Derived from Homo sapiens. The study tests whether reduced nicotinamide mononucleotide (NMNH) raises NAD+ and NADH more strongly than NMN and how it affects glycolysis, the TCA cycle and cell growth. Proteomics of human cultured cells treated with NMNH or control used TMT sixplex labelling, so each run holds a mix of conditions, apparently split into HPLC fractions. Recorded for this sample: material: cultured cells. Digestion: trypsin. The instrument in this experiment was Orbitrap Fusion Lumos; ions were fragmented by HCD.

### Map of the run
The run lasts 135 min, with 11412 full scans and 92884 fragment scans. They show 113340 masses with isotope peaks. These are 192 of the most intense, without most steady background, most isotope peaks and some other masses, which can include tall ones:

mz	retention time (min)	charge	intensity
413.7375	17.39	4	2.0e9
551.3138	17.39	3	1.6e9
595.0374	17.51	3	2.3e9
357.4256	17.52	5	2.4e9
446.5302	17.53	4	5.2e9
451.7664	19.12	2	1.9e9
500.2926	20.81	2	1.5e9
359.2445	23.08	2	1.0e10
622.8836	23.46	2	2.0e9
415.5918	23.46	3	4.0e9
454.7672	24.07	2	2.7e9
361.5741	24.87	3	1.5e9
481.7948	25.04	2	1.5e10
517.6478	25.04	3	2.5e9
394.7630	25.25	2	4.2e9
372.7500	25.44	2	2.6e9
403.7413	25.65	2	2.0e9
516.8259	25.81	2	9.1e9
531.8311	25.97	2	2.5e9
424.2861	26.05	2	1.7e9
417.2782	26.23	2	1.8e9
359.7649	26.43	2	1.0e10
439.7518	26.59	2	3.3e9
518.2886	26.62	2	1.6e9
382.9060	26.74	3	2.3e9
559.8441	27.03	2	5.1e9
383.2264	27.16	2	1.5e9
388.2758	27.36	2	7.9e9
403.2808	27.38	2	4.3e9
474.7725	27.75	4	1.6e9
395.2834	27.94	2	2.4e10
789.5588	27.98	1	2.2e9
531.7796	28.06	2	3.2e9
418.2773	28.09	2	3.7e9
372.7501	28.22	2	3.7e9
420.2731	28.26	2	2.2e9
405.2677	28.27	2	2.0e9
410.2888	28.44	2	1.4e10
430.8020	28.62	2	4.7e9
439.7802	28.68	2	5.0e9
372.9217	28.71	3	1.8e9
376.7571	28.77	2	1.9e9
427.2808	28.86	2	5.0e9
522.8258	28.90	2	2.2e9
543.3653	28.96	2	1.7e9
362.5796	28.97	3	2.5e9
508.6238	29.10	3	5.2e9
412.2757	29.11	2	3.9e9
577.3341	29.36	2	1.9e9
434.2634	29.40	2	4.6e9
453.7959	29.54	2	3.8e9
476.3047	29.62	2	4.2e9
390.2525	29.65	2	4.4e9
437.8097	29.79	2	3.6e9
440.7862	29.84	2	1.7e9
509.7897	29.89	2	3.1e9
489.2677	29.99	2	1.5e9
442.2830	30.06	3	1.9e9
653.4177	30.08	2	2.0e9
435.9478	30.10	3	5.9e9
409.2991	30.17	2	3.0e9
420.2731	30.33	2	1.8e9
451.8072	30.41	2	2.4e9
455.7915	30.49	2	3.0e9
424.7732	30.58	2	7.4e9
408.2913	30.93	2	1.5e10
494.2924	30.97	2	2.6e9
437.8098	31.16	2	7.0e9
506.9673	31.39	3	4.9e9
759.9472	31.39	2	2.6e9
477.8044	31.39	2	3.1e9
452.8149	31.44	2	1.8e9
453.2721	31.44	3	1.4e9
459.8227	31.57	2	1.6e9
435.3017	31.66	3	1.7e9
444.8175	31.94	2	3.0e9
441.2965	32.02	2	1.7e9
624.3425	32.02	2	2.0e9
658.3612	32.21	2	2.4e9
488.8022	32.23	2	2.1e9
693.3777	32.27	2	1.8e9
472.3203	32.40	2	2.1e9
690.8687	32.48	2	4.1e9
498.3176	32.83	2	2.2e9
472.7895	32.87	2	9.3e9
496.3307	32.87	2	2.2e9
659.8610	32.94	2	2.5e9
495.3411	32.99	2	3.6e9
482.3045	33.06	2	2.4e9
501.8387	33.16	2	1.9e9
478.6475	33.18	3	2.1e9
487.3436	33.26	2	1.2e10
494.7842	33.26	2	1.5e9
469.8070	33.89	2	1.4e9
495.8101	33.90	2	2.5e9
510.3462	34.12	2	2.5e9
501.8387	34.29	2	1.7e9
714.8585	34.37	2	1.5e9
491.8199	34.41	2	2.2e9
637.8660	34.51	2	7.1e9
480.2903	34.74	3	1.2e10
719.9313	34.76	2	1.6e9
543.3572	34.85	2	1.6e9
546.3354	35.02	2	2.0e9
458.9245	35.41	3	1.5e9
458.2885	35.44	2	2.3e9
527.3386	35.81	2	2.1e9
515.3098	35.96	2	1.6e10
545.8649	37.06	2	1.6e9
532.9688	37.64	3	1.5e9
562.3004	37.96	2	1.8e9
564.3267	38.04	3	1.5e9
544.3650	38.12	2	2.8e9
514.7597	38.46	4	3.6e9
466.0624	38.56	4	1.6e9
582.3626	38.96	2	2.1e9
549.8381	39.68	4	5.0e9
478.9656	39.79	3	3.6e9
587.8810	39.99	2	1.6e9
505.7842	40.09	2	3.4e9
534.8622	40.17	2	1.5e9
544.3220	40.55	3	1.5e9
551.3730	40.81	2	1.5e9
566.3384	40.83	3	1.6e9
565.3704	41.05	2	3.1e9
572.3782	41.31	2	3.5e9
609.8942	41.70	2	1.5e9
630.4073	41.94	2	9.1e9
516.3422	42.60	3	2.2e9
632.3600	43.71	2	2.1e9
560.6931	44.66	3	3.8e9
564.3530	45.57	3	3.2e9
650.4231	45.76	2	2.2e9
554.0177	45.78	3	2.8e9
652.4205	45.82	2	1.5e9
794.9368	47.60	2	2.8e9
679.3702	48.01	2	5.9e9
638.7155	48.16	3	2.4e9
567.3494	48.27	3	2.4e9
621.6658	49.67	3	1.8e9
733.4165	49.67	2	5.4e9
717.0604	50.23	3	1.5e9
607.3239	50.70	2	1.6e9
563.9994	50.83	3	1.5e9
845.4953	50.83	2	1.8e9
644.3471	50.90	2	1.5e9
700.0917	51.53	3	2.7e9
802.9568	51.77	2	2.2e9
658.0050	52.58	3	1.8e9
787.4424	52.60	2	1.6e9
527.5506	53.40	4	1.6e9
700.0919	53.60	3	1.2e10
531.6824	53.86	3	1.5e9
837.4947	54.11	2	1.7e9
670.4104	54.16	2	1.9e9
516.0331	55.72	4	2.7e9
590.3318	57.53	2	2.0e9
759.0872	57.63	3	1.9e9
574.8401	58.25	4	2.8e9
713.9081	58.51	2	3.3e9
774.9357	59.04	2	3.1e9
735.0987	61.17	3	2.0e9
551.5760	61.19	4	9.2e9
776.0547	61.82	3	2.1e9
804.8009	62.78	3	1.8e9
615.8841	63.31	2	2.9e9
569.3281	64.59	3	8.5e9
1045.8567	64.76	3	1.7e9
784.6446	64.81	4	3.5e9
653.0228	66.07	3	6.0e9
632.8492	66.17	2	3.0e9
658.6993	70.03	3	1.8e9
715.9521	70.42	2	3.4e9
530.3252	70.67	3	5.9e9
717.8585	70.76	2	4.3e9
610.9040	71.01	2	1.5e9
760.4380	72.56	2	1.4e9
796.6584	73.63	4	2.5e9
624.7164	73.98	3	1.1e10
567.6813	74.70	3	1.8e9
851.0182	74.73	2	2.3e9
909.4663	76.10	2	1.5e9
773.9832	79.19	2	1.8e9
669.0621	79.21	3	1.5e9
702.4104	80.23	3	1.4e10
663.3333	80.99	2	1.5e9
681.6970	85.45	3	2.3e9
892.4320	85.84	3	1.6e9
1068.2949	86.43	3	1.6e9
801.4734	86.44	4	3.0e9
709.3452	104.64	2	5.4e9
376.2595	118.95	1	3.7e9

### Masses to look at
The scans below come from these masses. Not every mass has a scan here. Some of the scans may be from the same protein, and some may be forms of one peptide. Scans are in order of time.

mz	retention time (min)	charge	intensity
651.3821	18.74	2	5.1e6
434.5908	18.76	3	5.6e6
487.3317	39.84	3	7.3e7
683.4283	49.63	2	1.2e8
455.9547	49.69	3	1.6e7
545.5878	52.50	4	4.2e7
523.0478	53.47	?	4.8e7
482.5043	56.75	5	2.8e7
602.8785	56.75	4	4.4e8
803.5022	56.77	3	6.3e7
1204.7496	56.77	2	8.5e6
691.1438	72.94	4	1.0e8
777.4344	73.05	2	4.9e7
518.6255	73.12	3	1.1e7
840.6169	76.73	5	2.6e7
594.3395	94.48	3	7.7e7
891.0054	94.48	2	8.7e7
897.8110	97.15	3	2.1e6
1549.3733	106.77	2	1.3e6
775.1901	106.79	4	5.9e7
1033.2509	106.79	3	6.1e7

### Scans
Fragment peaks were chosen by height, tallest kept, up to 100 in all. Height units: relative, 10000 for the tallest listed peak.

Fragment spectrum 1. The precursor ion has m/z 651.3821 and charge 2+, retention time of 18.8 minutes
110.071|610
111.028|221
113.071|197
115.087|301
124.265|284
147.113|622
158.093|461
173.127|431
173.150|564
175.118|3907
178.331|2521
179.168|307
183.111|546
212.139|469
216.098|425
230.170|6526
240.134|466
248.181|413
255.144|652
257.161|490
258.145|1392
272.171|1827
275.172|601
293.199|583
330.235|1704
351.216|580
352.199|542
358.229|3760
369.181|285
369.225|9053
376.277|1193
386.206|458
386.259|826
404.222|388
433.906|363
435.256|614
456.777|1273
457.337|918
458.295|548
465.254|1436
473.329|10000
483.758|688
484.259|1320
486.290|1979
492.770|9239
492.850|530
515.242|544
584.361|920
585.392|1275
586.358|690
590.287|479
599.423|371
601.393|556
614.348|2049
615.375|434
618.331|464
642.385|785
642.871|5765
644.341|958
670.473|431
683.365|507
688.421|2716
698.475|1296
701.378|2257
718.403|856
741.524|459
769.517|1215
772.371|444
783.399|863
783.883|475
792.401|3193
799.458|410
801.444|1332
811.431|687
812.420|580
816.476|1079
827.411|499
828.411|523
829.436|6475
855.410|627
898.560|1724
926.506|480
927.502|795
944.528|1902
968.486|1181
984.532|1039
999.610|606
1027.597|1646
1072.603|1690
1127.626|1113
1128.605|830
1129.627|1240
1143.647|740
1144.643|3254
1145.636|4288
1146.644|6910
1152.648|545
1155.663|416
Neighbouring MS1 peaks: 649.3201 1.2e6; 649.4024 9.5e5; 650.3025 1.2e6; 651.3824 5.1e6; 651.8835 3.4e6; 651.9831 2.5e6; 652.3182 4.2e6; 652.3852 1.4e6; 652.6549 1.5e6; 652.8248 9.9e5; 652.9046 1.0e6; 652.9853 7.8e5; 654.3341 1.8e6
Candidates:
1) [+229.1629]-QQQSQPK[+229.1629], probability 99%
Protein: Ribonucleoprotein PTB-binding 2 (RAVER2, Q9HCJ3)
Peak identities: 376.277 is y1, 473.329 is y2, 601.393 is y3, 688.421 is y4, 816.476 is y5, 944.528 is y6, 358.229 is b1, 486.290 is b2, 614.348 is b3, 701.378 is b4, 829.436 is b5, 584.361 is y3-NH3, 799.458 is y5-NH3, 927.502 is y6-NH3, 683.365 is b4-H2O, 811.431 is b5-H2O, 812.420 is b5-NH3, 330.235 is a1, 458.295 is a2, 586.358 is a3, 801.444 is a5, 642.385 is prec-H2O^2, 642.871 is prec-NH3^2, 230.170 is whole tag

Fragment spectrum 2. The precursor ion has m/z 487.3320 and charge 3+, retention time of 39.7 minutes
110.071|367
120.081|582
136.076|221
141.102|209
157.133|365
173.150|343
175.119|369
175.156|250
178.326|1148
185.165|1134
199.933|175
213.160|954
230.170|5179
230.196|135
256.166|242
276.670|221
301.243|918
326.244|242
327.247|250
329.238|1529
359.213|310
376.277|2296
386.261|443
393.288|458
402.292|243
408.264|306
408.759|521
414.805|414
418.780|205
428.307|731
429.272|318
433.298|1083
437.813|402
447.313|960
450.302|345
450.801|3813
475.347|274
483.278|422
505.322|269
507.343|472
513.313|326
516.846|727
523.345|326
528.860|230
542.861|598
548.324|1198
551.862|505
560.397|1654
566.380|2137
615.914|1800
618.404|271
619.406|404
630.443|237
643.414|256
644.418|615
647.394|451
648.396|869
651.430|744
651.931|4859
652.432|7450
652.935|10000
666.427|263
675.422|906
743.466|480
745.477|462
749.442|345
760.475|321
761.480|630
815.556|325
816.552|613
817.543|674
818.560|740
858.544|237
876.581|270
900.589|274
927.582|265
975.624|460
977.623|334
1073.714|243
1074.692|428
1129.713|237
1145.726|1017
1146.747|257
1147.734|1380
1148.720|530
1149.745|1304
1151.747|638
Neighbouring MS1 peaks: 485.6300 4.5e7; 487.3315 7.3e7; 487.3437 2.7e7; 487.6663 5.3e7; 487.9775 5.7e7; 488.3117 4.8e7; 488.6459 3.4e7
Candidates:
1) [+229.1629]-VVK[+229.1629]DLAK[+229.1629], probability 99%
Protein: Something about silencing protein 10 (UTP3, Q9NQZ2) (or a close relative)
Peak identities: 376.277 is y1, 447.313 is y2, 560.397 is y3, 675.422 is y4, 516.846 is y5^2, 566.380 is y6^2, 329.238 is b1, 428.307 is b2, 393.288 is b3^2, 900.589 is b4, 450.801 is b4^2, 507.343 is b5^2, 542.861 is b6^2, 301.243 is a1, 230.170 is whole tag

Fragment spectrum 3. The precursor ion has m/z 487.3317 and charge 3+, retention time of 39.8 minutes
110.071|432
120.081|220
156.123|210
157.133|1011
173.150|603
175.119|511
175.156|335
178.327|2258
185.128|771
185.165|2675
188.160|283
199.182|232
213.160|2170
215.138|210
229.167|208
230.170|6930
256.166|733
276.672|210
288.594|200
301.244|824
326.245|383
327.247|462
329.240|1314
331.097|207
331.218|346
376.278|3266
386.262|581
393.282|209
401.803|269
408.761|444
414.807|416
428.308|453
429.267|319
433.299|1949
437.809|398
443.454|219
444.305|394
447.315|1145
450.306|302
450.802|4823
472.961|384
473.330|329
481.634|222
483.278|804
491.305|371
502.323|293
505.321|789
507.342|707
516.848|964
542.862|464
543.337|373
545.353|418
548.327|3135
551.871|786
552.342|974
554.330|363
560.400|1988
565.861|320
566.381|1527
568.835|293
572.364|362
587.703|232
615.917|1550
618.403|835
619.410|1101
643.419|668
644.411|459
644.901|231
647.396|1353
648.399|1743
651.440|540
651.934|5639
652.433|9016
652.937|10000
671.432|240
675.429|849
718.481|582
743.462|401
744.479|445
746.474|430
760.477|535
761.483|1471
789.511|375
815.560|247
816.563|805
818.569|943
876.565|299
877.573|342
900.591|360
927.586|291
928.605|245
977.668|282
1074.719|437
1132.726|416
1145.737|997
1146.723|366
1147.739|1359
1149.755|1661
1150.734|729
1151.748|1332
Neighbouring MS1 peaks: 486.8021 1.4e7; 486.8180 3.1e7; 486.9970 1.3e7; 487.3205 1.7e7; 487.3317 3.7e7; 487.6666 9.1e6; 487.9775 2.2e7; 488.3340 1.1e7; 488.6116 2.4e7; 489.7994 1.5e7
The same precursor as scan 2 and at about the same time. The peaks in common include scan 2's b5^2, b6^2, y1, y2, y3, y4, y5^2 and y6^2.
Candidates:
1) [+229.1629]-VVK[+229.1629]DLAK[+229.1629], probability 99%
Protein: Something about silencing protein 10 (UTP3, Q9NQZ2) (or a close relative)
Peak identities: 376.278 is y1, 447.315 is y2, 560.400 is y3, 675.429 is y4, 516.848 is y5^2, 566.381 is y6^2, 329.240 is b1, 428.308 is b2, 900.591 is b4, 450.802 is b4^2, 507.342 is b5^2, 542.862 is b6^2, 301.244 is a1, 230.170 is whole tag

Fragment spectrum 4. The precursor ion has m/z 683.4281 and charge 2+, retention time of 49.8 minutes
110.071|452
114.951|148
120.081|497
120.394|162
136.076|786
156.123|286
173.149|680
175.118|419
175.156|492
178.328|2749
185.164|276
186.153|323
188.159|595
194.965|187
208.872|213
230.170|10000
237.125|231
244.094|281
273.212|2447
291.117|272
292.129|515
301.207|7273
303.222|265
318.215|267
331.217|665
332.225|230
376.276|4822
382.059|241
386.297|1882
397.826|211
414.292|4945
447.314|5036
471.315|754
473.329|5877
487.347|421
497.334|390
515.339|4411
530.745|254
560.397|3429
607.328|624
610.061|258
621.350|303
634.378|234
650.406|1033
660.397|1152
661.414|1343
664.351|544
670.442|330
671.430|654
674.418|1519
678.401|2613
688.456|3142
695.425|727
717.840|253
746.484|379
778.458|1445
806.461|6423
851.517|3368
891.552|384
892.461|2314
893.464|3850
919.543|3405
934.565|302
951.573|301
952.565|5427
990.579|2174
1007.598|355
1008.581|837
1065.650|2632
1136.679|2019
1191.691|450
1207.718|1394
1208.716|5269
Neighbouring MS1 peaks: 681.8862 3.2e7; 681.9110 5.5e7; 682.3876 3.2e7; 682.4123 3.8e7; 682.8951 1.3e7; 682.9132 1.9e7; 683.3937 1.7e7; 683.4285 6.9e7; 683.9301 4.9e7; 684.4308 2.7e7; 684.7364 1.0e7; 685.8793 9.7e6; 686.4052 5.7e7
Candidates:
1) [+229.1629]-AITYQIAK[+229.1629], probability 99%
Protein: Something about silencing protein 10 (UTP3, Q9NQZ2)
Peak identities: 376.276 is y1, 447.314 is y2, 560.397 is y3, 688.456 is y4, 851.517 is y5, 952.565 is y6, 1065.650 is y7, 301.207 is b1, 414.292 is b2, 515.339 is b3, 678.401 is b4, 806.461 is b5, 919.543 is b6, 990.579 is b7, 670.442 is y4-H2O, 671.430 is y4-NH3, 934.565 is y6-H2O, 497.334 is b3-H2O, 660.397 is b4-H2O, 273.212 is a1, 386.297 is a2, 487.347 is a3, 650.406 is a4, 891.552 is a6, 674.418 is prec-H2O^2, 292.129 is int. YQ, 136.076 is imm Y, 230.170 is whole tag

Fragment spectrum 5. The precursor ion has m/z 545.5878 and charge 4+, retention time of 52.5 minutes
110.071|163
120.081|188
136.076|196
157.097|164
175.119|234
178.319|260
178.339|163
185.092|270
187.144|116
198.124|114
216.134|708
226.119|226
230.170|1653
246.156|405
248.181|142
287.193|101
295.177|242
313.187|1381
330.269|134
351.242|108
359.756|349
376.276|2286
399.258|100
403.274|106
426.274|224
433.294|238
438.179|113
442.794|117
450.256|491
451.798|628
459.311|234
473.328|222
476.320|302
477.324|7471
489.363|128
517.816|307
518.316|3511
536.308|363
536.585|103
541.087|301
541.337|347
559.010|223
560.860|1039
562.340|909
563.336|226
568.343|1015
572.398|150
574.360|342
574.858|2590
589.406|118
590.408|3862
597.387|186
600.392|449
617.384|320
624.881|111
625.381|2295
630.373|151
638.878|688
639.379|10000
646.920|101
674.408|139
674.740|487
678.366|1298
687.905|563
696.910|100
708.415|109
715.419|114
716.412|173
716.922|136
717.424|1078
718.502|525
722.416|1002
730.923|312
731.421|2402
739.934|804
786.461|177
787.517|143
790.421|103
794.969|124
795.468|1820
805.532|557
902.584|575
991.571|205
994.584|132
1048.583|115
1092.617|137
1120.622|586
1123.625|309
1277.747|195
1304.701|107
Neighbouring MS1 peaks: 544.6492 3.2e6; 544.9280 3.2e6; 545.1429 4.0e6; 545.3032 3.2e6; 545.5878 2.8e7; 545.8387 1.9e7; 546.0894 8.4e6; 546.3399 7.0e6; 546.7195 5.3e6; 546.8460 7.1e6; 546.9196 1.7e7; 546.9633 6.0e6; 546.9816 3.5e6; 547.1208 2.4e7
Candidates:
1) GYLDK[+229.1629]LEPSK[+229.1629]ITK[+229.1629], probability 40%
2) another sequence or form, probability 60%
Protein: ATP synthase F(1) complex subunit alpha, mitochondrial (ATP5F1A, P25705), if the peptide is right
Peak identities: 376.276 is y1, 477.324 is y2, 590.408 is y3, 1048.583 is b7, 795.468 is b10^2, 568.343 is b11^3, 459.311 is y2-H2O, 572.398 is y3-H2O, 287.193 is y3-NH3^2, 786.461 is b10-H2O^2, 541.087 is prec-H2O^4, 600.392 is int. K[+229.1629]LE, 715.419 is int. DK[+229.1629]LE, 136.076 is imm Y, 230.170 is whole tag, 541.337 is prec-H2O^4 iso1

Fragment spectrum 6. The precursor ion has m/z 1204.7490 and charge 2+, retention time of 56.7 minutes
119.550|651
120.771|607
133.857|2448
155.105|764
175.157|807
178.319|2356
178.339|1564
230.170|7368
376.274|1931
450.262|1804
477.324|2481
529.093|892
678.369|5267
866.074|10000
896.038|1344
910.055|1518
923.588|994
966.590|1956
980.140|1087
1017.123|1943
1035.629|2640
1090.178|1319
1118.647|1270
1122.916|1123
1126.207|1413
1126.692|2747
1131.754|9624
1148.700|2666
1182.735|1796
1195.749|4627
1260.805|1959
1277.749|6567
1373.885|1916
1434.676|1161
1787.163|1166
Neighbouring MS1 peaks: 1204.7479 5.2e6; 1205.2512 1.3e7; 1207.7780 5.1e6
Candidates:
1) [+229.1629]-GYLDK[+229.1629]LEPSK[+229.1629]ITK[+229.1629], probability 99%
Protein: ATP synthase F(1) complex subunit alpha, mitochondrial (ATP5F1A, P25705)
Peak identities: 376.274 is y1, 477.324 is y2, 1131.754 is y6, 1260.805 is y7, 1373.885 is y8, 866.074 is y9^2, 923.588 is y10^2, 980.140 is y11^2, 450.262 is b2, 678.369 is b4, 1035.629 is b5, 1148.700 is b6, 1277.749 is b7, 910.055 is b10^2, 966.590 is b11^2, 1017.123 is b12^2, 1195.749 is prec-H2O^2, 230.170 is whole tag

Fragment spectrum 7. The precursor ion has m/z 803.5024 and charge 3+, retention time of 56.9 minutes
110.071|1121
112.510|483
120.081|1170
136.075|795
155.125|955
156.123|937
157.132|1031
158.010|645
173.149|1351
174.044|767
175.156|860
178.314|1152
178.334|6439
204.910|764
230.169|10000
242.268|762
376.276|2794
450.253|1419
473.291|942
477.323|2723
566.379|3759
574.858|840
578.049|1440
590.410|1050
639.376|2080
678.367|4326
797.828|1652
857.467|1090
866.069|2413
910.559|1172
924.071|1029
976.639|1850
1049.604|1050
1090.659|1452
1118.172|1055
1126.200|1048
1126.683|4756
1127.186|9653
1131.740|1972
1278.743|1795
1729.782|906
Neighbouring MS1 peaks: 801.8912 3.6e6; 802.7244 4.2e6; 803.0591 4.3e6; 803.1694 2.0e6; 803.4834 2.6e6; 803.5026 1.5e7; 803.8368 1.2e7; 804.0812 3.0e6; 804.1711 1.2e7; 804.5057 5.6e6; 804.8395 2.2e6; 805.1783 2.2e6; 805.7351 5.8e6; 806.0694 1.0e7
The same neutral mass as scan 6, at another charge and at about the same time. Shared peaks include that scan's b2, b4, y1, y2, y6 and y9^2.
Candidates:
1) [+229.1629]-GYLDK[+229.1629]LEPSK[+229.1629]ITK[+229.1629], probability 99%
Protein: ATP synthase F(1) complex subunit alpha, mitochondrial (ATP5F1A, P25705)
Peak identities: 376.276 is y1, 477.323 is y2, 590.410 is y3, 1131.740 is y6, 566.379 is y6^2, 866.069 is y9^2, 450.253 is b2, 678.367 is b4, 574.858 is b6^2, 639.376 is b7^2, 797.828 is prec-NH3^3, 136.075 is imm Y, 230.169 is whole tag

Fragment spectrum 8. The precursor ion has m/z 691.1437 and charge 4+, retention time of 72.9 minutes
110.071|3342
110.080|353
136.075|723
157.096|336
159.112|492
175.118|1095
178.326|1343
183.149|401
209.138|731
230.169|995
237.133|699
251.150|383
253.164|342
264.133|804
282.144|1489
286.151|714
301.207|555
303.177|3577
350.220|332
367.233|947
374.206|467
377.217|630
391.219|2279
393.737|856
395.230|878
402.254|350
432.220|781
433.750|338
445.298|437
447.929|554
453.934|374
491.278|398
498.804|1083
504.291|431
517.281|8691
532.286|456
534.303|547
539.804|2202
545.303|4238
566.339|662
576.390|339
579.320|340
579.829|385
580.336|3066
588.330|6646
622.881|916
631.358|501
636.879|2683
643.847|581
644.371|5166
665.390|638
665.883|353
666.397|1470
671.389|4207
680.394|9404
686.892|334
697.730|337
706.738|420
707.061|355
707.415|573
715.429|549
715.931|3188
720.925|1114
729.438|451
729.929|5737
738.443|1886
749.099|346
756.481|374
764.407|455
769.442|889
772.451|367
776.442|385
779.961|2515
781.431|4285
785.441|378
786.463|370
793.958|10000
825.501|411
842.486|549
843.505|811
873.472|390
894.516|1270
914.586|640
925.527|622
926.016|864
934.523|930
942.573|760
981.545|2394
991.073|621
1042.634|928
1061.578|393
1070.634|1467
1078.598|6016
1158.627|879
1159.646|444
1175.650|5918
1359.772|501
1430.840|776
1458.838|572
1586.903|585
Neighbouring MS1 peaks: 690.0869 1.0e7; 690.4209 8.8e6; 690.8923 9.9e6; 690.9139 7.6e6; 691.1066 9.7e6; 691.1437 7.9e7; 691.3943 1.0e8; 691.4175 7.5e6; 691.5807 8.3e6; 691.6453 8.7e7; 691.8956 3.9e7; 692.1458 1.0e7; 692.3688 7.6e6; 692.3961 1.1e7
Candidates:
1) [+229.1629]-ATDLRPIYISVQPPSLHVLEQR, probability 99%
Protein: Guanylate kinase (GUK1, Q16774)
Peak identities: 175.118 is y1, 303.177 is y2, 432.220 is y3, 545.303 is y4, 644.371 is y5, 781.431 is y6, 391.219 is y6^2, 894.516 is y7, 981.545 is y8, 491.278 is y8^2, 1078.598 is y9, 539.804 is y9^2, 1175.650 is y10, 588.330 is y10^2, 749.099 is y19^3, 301.207 is b1, 402.254 is b2, 517.281 is b3, 786.463 is b5, 393.737 is b5^2, 498.804 is b7^2, 580.336 is b8^2, 636.879 is b9^2, 1359.772 is b10, 680.394 is b10^2, 1458.838 is b11, 729.929 is b11^2, 1586.903 is b12, 793.958 is b12^2, 842.486 is b13^2, 934.523 is b15^2, 991.073 is b16^2, 706.738 is b17^3, 286.151 is y2-NH3, 764.407 is y6-NH3, 1061.578 is y9-NH3, 1158.627 is y10-NH3, 579.320 is y10-H2O^2, 643.847 is y11-NH3^2, 769.442 is b5-NH3, 433.750 is b6-NH3^2, 671.389 is b10-H2O^2, 720.925 is b11-H2O^2, 785.441 is b12-NH3^2, 925.527 is b15-H2O^2, 926.016 is b15-NH3^2, 686.892 is prec-NH3^4, 209.138 is int. HV-CO, 237.133 is int. HV, 251.150 is int. LH, 264.133 is int. PPS-H2O, 282.144 is int. PPS, 350.220 is int. LHV, 374.206 is int. PIY, 395.230 is int. PPSL, 532.286 is int. PPSLH, 534.303 is int. PSLHV, 631.358 is int. PPSLHV, 110.071 is imm H, 136.075 is imm Y, 230.169 is whole tag

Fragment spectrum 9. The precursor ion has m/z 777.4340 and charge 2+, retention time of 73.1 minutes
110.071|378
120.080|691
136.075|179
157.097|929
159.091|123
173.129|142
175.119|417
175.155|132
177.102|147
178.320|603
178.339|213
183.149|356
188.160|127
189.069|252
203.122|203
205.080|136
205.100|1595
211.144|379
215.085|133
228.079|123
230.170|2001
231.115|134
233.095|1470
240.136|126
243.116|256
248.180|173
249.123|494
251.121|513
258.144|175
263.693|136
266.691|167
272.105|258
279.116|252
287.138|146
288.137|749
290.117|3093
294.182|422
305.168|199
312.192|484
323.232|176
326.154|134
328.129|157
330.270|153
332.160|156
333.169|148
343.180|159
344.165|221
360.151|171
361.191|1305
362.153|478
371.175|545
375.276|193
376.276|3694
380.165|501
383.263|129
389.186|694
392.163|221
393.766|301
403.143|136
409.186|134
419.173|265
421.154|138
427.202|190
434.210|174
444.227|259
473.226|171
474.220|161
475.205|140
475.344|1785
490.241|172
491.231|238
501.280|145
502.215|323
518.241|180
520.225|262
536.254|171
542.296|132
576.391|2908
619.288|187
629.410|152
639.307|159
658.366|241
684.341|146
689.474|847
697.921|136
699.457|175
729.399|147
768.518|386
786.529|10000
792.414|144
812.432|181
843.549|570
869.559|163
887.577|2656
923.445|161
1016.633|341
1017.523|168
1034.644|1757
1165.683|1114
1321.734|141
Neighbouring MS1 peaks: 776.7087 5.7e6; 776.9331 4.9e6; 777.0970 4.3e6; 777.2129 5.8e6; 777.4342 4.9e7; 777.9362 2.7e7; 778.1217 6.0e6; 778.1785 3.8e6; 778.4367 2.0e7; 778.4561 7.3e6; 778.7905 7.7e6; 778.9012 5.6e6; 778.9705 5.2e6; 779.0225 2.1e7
Candidates:
1) TMGVMFTPLTVK[+229.1629], probability 99%
Protein: Eukaryotic translation initiation factor 3 subunit F (EIF3F, O00303)
Peak identities: 376.276 is y1, 475.344 is y2, 576.391 is y3, 689.474 is y4, 786.529 is y5, 887.577 is y6, 1034.644 is y7, 1165.683 is y8, 233.095 is b2, 290.117 is b3, 389.186 is b4, 520.225 is b5, 768.518 is y5-H2O, 869.559 is y6-H2O, 1016.633 is y7-H2O, 215.085 is b2-H2O, 272.105 is b3-H2O, 371.175 is b4-H2O, 502.215 is b5-H2O, 205.100 is a2, 361.191 is a4, 157.097 is int. GV, 183.149 is int. PL-CO, 189.069 is int. MG, 203.122 is int. VM-CO, 211.144 is int. PL, 231.115 is int. VM, 249.123 is int. FT, 251.121 is int. MF-CO, 279.116 is int. MF, 288.137 is int. MGV, 294.182 is int. TPL-H2O, 312.192 is int. TPL, 362.153 is int. MFT-H2O, 380.165 is int. MFT, 120.080 is imm F, 230.170 is whole tag

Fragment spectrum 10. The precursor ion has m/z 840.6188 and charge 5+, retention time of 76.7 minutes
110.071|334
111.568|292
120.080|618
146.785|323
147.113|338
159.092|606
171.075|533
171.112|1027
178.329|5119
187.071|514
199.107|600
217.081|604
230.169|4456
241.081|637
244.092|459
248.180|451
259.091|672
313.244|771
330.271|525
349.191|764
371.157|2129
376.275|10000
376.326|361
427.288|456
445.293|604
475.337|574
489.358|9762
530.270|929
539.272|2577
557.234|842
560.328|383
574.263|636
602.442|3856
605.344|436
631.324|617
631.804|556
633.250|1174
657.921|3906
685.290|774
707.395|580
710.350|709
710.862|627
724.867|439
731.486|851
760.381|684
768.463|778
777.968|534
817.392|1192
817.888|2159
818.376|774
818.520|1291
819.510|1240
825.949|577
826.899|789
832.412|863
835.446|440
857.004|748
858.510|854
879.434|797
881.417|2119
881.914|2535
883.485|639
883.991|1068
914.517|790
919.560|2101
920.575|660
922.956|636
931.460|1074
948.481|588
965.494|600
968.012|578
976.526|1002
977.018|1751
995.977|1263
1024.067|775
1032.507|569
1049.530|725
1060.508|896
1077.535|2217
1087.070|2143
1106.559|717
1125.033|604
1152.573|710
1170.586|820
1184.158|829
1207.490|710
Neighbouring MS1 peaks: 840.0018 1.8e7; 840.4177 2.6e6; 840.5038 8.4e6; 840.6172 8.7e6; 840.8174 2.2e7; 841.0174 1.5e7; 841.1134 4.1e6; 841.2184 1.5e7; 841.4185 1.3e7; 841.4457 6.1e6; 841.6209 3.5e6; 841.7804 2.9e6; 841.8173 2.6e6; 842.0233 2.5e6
Candidates:
1) PTGDFDSK[+229.1629]PSWADQVEEEGEDDK[+229.1629]C[+57.0215]VTSELLK[+229.1629], probability 99%
Protein: Eukaryotic translation initiation factor 3 subunit G (EIF3G, O75821)
Peak identities: 376.275 is y1, 489.358 is y2, 602.442 is y3, 731.486 is y4, 818.520 is y5, 919.560 is y6, 768.463 is y9^2, 883.485 is y11^2, 976.526 is y13^2, 199.107 is b2, 371.157 is b4, 633.250 is b6, 1077.535 is b8, 539.272 is b8^2, 631.324 is b10^2, 817.392 is b13^2, 881.417 is b14^2, 968.012 is y13-NH3^2, 1060.508 is b8-NH3, 530.270 is b8-H2O^2, 171.112 is a2, 187.071 is int. AD, 217.081 is int. SE, 241.081 is int. EE-H2O, 244.092 is int. DQ, 259.091 is int. EE, 427.288 is int. SK[+229.1629]-H2O, 445.293 is int. SK[+229.1629], 557.234 is int. PSWAD, 685.290 is int. PSWADQ, 707.395 is int. FDSK[+229.1629], 120.080 is imm F, 159.092 is imm W, 230.169 is whole tag, 817.888 is b13^2 iso1, 881.914 is b14^2 iso1, 883.991 is y11^2 iso1

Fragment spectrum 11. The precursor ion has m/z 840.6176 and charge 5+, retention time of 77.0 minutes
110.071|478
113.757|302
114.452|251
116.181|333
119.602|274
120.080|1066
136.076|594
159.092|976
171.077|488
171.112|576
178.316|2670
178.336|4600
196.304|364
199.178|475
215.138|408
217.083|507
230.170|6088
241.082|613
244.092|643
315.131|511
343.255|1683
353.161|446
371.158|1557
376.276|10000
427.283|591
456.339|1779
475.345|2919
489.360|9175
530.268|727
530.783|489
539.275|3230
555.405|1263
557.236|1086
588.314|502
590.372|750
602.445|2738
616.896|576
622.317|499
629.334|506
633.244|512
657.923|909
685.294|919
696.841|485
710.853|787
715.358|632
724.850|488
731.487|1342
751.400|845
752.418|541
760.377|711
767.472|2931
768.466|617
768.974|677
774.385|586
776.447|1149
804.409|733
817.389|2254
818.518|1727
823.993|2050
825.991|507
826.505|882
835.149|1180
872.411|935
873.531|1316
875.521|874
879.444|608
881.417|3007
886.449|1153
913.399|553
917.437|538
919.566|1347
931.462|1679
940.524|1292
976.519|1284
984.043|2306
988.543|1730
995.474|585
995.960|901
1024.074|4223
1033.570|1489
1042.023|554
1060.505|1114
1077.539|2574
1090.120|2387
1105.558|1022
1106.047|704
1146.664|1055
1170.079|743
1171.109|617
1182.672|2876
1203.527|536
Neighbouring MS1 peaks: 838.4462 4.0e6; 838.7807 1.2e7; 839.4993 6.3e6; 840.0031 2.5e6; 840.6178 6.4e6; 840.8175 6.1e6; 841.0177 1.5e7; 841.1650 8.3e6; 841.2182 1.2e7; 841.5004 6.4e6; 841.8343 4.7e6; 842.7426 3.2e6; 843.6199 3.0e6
Same precursor as scan 10 and at about the same time. Recurring here: that scan's y1, y2, y3, y4, y5, y6, y9^2 and y13^2.
Candidates:
1) PTGDFDSK[+229.1629]PSWADQVEEEGEDDK[+229.1629]C[+57.0215]VTSELLK[+229.1629], probability 99%
Protein: Eukaryotic translation initiation factor 3 subunit G (EIF3G, O75821)
Peak identities: 376.276 is y1, 489.360 is y2, 602.445 is y3, 731.487 is y4, 818.518 is y5, 919.566 is y6, 768.466 is y9^2, 976.519 is y13^2, 1105.558 is y15^2, 1170.079 is y16^2, 371.158 is b4, 1077.539 is b8, 539.275 is b8^2, 817.389 is b13^2, 881.417 is b14^2, 995.474 is b16^2, 1060.505 is b8-NH3, 530.268 is b8-H2O^2, 622.317 is b10-H2O^2, 715.358 is b11-H2O^2, 872.411 is b14-H2O^2, 171.112 is a2, 217.083 is int. SE, 244.092 is int. DQ, 315.131 is int. ADQ, 557.236 is int. PSWAD, 685.294 is int. PSWADQ, 120.080 is imm F, 159.092 is imm W, 230.170 is whole tag, 768.974 is y9^2 iso1

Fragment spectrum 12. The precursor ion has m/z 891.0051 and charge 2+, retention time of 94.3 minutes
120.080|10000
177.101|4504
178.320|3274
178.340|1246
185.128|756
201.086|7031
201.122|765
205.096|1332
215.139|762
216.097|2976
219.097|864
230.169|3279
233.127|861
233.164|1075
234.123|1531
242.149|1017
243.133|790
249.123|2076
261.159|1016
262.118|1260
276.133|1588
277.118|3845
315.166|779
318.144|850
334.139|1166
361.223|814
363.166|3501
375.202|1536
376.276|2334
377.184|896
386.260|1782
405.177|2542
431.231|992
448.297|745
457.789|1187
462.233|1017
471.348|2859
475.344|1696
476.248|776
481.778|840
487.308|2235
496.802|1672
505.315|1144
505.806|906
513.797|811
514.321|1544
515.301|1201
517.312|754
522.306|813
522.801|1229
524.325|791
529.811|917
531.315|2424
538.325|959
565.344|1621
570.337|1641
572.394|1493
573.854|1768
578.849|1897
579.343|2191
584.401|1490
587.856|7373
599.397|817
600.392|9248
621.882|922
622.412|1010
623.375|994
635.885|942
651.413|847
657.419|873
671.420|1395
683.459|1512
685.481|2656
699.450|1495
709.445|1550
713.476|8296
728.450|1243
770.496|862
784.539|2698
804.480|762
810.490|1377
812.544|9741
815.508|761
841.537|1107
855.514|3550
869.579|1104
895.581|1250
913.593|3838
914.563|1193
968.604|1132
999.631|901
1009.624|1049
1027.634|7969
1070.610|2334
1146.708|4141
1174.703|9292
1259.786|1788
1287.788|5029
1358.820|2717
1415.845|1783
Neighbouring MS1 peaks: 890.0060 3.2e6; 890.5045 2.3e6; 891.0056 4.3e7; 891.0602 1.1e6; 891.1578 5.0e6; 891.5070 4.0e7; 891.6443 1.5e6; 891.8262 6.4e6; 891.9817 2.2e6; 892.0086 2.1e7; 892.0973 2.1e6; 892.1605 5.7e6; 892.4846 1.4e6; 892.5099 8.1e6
Candidates:
1) LK[+229.1629]EIVTNFLAGFEA, probability 99%
Protein: ATP synthase F(1) complex subunit alpha, mitochondrial (ATP5F1A, P25705)
Peak identities: 219.097 is y2, 471.348 is b2, 600.392 is b3, 713.476 is b4, 812.544 is b5, 913.593 is b6, 1027.634 is b7, 514.321 is b7^2, 1174.703 is b8, 587.856 is b8^2, 1287.788 is b9, 1358.820 is b10, 1415.845 is b11, 201.086 is y2-H2O, 405.177 is y4-H2O, 895.581 is b6-H2O, 1009.624 is b7-H2O, 505.315 is b7-H2O^2, 505.806 is b7-NH3^2, 578.849 is b8-H2O^2, 579.343 is b8-NH3^2, 635.885 is b9-NH3^2, 572.394 is a3, 685.481 is a4, 1146.708 is a8, 1259.786 is a9, 177.101 is int. GF-CO, 185.128 is int. LA, 201.122 is int. VT, 205.096 is int. GF, 215.139 is int. EI-CO, 216.097 is int. TN, 233.164 is int. FL-CO, 234.123 is int. NF-CO, 242.149 is int. LAG, 243.133 is int. EI, 249.123 is int. FE-CO, 261.159 is int. FL, 262.118 is int. NF, 276.133 is int. AGF, 277.118 is int. FE, 315.166 is int. VTN, 334.139 is int. GFE, 363.166 is int. TNF, 375.202 is int. NFL, 462.233 is int. VTNF, 476.248 is int. TNFL, 487.308 is int. K[+229.1629]E, 120.080 is imm F, 230.169 is whole tag

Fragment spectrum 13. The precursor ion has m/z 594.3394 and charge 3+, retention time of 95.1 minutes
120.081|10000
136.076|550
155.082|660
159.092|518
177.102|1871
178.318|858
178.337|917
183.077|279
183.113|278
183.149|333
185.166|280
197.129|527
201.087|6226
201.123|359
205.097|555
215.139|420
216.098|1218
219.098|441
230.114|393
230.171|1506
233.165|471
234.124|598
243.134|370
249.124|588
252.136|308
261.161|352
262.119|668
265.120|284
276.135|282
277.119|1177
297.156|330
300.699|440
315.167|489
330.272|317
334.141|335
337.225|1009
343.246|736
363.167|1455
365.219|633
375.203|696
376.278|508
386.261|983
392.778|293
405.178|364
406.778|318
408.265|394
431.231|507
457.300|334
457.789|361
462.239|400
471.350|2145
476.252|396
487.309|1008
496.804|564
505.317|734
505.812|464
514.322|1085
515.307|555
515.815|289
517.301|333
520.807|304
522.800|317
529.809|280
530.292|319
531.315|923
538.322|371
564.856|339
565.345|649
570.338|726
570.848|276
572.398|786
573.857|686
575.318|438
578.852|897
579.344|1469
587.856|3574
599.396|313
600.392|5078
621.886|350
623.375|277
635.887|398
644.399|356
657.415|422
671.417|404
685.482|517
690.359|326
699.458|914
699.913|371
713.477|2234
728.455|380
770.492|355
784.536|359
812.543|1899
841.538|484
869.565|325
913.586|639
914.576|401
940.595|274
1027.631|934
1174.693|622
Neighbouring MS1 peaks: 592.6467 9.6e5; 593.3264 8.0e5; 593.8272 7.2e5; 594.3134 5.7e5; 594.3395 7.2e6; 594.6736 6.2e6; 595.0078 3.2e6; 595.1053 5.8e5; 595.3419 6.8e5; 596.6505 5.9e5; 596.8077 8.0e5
The same neutral mass as scan 12, at another charge. The peaks in common include scan 12's b4, b5, b6, b7, b7^2, b8, b8^2 and y2.
Candidates:
1) LK[+229.1629]EIVTNFLAGFEA, probability 99%
Protein: ATP synthase F(1) complex subunit alpha, mitochondrial (ATP5F1A, P25705)
Peak identities: 219.098 is y2, 471.350 is b2, 600.392 is b3, 300.699 is b3^2, 713.477 is b4, 812.543 is b5, 406.778 is b5^2, 913.586 is b6, 457.300 is b6^2, 1027.631 is b7, 514.322 is b7^2, 1174.693 is b8, 587.856 is b8^2, 644.399 is b9^2, 201.087 is y2-H2O, 405.178 is y4-H2O, 505.317 is b7-H2O^2, 505.812 is b7-NH3^2, 578.852 is b8-H2O^2, 579.344 is b8-NH3^2, 635.887 is b9-NH3^2, 699.913 is b11-NH3^2, 572.398 is a3, 685.482 is a4, 177.102 is int. GF-CO, 183.113 is int. VT-H2O, 201.123 is int. VT, 205.097 is int. GF, 215.139 is int. EI-CO, 216.098 is int. TN, 233.165 is int. FL-CO, 234.124 is int. NF-CO, 243.134 is int. EI, 249.124 is int. FE-CO, 261.161 is int. FL, 262.119 is int. NF, 276.135 is int. AGF, 277.119 is int. FE, 297.156 is int. VTN-H2O, 315.167 is int. VTN, 334.141 is int. GFE, 363.167 is int. TNF, 375.203 is int. NFL, 462.239 is int. VTNF, 476.252 is int. TNFL, 487.309 is int. K[+229.1629]E, 699.458 is int. K[+229.1629]EIV, 120.081 is imm F, 230.171 is whole tag

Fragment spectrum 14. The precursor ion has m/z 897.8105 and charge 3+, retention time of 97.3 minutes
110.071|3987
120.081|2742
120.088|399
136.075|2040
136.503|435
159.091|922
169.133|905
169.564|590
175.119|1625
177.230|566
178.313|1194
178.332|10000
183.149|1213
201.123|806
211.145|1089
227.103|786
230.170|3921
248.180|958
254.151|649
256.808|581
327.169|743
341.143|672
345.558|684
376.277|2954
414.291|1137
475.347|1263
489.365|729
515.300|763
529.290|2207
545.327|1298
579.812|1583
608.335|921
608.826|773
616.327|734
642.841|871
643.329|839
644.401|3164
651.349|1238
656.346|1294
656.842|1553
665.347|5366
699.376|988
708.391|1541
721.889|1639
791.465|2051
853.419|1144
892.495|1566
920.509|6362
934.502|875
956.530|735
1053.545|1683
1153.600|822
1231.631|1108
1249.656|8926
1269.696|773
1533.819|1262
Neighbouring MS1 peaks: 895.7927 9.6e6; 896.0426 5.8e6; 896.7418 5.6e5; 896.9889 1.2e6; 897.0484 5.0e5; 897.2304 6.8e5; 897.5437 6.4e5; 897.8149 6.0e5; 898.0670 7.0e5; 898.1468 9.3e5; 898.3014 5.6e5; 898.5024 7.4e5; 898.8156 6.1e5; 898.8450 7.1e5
Candidates:
1) [+229.1629]-AIMVFEHTGNIPVTVMEASIFR, probability 99%
Protein: Fanconi anemia group A protein (FANCA, O15360)
Peak identities: 175.119 is y1, 853.419 is y7, 1053.545 is y9, 1249.656 is y11, 1533.819 is y14, 414.291 is b2, 545.327 is b3, 644.401 is b4, 791.465 is b5, 920.509 is b6, 529.290 is b7^2, 579.812 is b8^2, 608.335 is b9^2, 665.347 is b10^2, 721.889 is b11^2, 1231.631 is y11-H2O, 616.327 is y11-H2O^2, 656.346 is b10-H2O^2, 656.842 is b10-NH3^2, 183.149 is int. IP-CO, 201.123 is int. VT, 211.145 is int. IP, 110.071 is imm H, 120.081 is imm F, 230.170 is whole tag

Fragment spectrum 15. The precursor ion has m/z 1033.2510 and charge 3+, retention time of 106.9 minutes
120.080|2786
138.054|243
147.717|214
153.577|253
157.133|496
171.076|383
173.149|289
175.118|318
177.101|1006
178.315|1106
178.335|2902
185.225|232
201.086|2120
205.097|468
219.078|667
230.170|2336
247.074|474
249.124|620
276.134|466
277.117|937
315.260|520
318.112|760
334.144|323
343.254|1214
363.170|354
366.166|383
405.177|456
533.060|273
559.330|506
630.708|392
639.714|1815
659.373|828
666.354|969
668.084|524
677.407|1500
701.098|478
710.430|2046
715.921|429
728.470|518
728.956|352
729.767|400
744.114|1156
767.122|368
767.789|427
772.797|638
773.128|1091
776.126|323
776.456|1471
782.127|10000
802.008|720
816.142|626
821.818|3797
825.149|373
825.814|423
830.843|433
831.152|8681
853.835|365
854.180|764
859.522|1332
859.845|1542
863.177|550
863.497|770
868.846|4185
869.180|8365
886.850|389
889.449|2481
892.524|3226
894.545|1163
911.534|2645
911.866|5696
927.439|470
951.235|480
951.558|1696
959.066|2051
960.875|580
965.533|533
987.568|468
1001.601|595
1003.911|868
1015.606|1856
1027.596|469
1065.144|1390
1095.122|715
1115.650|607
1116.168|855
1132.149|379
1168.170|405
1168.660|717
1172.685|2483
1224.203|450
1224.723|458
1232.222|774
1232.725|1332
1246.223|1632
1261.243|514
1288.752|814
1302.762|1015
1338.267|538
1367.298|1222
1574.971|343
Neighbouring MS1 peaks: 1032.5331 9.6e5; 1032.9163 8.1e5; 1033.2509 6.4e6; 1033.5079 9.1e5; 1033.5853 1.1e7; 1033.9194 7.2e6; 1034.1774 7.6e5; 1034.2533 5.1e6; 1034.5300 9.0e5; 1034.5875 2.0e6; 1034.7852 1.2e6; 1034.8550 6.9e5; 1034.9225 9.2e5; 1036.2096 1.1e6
Against scan 13, the neutral mass is about 1316.73 Da heavier. Shifted by that mass, divided by the ion's charge: scan 13's b3^2 to 959.066 (b11^2 here), b5^2 to 1065.144 (b13^2 here), b7^2 to 1172.685 (b15^2 here), b8^2 to 1246.223 (b16^2 here), b9^2 to 1302.762 (b17^2 here).
Candidates:
1) [+229.1629]-ISEQSDAK[+229.1629]LK[+229.1629]EIVTNFLAGFEA, probability 99%
Protein: ATP synthase F(1) complex subunit alpha, mitochondrial (ATP5F1A, P25705)
Peak identities: 366.166 is y3, 343.254 is b1, 559.330 is b3, 889.449 is b6, 659.373 is b8^2, 715.921 is b9^2, 894.545 is b10^2, 959.066 is b11^2, 1015.606 is b12^2, 1065.144 is b13^2, 1172.685 is b15^2, 1246.223 is b16^2, 1302.762 is b17^2, 1338.267 is b18^2, 201.086 is y2-H2O, 405.177 is y4-H2O, 315.260 is a1, 276.134 is int. AGF, 120.080 is imm F, 230.170 is whole tag

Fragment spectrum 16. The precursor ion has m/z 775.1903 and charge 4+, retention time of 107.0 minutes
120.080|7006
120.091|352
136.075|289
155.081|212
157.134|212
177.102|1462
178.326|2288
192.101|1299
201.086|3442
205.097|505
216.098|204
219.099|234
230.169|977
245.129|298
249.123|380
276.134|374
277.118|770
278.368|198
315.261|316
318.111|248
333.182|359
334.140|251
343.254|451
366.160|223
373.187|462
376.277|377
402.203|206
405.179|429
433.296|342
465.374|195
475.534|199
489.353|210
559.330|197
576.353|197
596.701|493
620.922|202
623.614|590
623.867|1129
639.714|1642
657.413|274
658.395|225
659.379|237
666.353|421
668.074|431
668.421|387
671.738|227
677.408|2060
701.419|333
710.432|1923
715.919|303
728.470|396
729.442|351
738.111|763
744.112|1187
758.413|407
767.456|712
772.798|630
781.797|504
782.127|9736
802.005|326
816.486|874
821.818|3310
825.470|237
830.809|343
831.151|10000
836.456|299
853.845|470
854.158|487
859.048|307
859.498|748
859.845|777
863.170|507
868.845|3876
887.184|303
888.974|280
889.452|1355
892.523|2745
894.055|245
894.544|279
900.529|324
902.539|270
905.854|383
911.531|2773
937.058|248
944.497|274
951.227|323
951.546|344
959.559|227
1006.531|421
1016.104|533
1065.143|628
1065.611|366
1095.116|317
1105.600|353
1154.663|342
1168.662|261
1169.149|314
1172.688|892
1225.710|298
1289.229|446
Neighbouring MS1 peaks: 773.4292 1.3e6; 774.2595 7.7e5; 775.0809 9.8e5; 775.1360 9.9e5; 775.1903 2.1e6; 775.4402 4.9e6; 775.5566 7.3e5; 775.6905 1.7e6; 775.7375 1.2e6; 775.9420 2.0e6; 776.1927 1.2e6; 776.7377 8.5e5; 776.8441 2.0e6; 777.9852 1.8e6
Same neutral mass as scan 15, at another charge and at about the same time. Shared peaks include that scan's b1, b3, b6, b8^2, b9^2, b10^2, b13^2 and b15^2.
Candidates:
1) [+229.1629]-ISEQSDAK[+229.1629]LK[+229.1629]EIVTNFLAGFEA, probability 99%
Protein: ATP synthase F(1) complex subunit alpha, mitochondrial (ATP5F1A, P25705)
Peak identities: 219.099 is y2, 343.254 is b1, 559.330 is b3, 889.452 is b6, 659.379 is b8^2, 715.919 is b9^2, 894.544 is b10^2, 596.701 is b10^3, 639.714 is b11^3, 677.408 is b12^3, 1065.143 is b13^2, 710.432 is b13^3, 744.112 is b14^3, 1172.688 is b15^2, 782.127 is b15^3, 831.151 is b16^3, 868.845 is b17^3, 892.523 is b18^3, 911.531 is b19^3, 201.086 is y2-H2O, 405.179 is y4-H2O, 315.261 is a1, 177.102 is int. GF-CO, 205.097 is int. GF, 216.098 is int. QS, 249.123 is int. FE-CO, 276.134 is int. AGF, 277.118 is int. FE, 334.140 is int. GFE, 657.413 is int. DAK[+229.1629]L, 120.080 is imm F, 230.169 is whole tag

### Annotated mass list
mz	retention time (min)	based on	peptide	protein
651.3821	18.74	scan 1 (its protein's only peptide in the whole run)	[+229.1629]-QQQSQPK[+229.1629]	RAVER2 (rests on one peptide)
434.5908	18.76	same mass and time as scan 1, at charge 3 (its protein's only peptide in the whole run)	[+229.1629]-QQQSQPK[+229.1629]	RAVER2 (rests on one peptide)
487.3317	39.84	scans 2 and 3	[+229.1629]-VVK[+229.1629]DLAK[+229.1629]	UTP3 (or a close relative)
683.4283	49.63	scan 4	[+229.1629]-AITYQIAK[+229.1629]	UTP3
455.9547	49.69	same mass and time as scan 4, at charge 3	[+229.1629]-AITYQIAK[+229.1629]	UTP3
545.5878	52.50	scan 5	GYLDK[+229.1629]LEPSK[+229.1629]ITK[+229.1629] (only a guess)	ATP5F1A, if the peptide is right
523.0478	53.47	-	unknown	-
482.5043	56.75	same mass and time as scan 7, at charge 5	[+229.1629]-GYLDK[+229.1629]LEPSK[+229.1629]ITK[+229.1629]	ATP5F1A
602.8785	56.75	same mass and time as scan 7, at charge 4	[+229.1629]-GYLDK[+229.1629]LEPSK[+229.1629]ITK[+229.1629]	ATP5F1A
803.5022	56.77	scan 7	[+229.1629]-GYLDK[+229.1629]LEPSK[+229.1629]ITK[+229.1629]	ATP5F1A
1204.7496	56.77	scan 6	[+229.1629]-GYLDK[+229.1629]LEPSK[+229.1629]ITK[+229.1629]	ATP5F1A
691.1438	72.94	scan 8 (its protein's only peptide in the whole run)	[+229.1629]-ATDLRPIYISVQPPSLHVLEQR	GUK1 (rests on one peptide)
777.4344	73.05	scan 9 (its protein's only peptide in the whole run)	TMGVMFTPLTVK[+229.1629]	EIF3F (rests on one peptide)
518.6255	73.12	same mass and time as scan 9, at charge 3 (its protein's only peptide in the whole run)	TMGVMFTPLTVK[+229.1629]	EIF3F (rests on one peptide)
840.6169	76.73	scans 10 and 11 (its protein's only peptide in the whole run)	PTGDFDSK[+229.1629]PSWADQVEEEGEDDK[+229.1629]C[+57.0215]VTSELLK[+229.1629]	EIF3G (rests on one peptide)
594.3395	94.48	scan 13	LK[+229.1629]EIVTNFLAGFEA	ATP5F1A
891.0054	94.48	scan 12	LK[+229.1629]EIVTNFLAGFEA	ATP5F1A
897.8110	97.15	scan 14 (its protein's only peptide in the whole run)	[+229.1629]-AIMVFEHTGNIPVTVMEASIFR	FANCA (rests on one peptide)
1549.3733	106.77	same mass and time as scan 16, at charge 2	[+229.1629]-ISEQSDAK[+229.1629]LK[+229.1629]EIVTNFLAGFEA	ATP5F1A
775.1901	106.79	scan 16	[+229.1629]-ISEQSDAK[+229.1629]LK[+229.1629]EIVTNFLAGFEA	ATP5F1A
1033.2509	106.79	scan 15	[+229.1629]-ISEQSDAK[+229.1629]LK[+229.1629]EIVTNFLAGFEA	ATP5F1A

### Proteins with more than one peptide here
- Scans 2, 3 and 4: 2 peptides of Something about silencing protein 10 (UTP3, Q9NQZ2). These scans cover residues 203-209 and 410-417 of its 479 residues. 1 of the peptides could also come from a close relative.
- Scans 6, 7, 12, 13, 15 and 16: 3 peptides of ATP synthase F(1) complex subunit alpha, mitochondrial (ATP5F1A, P25705). These scans cover residues 494-506 and 532-553 of its 553 residues. Scan 5 may belong here too.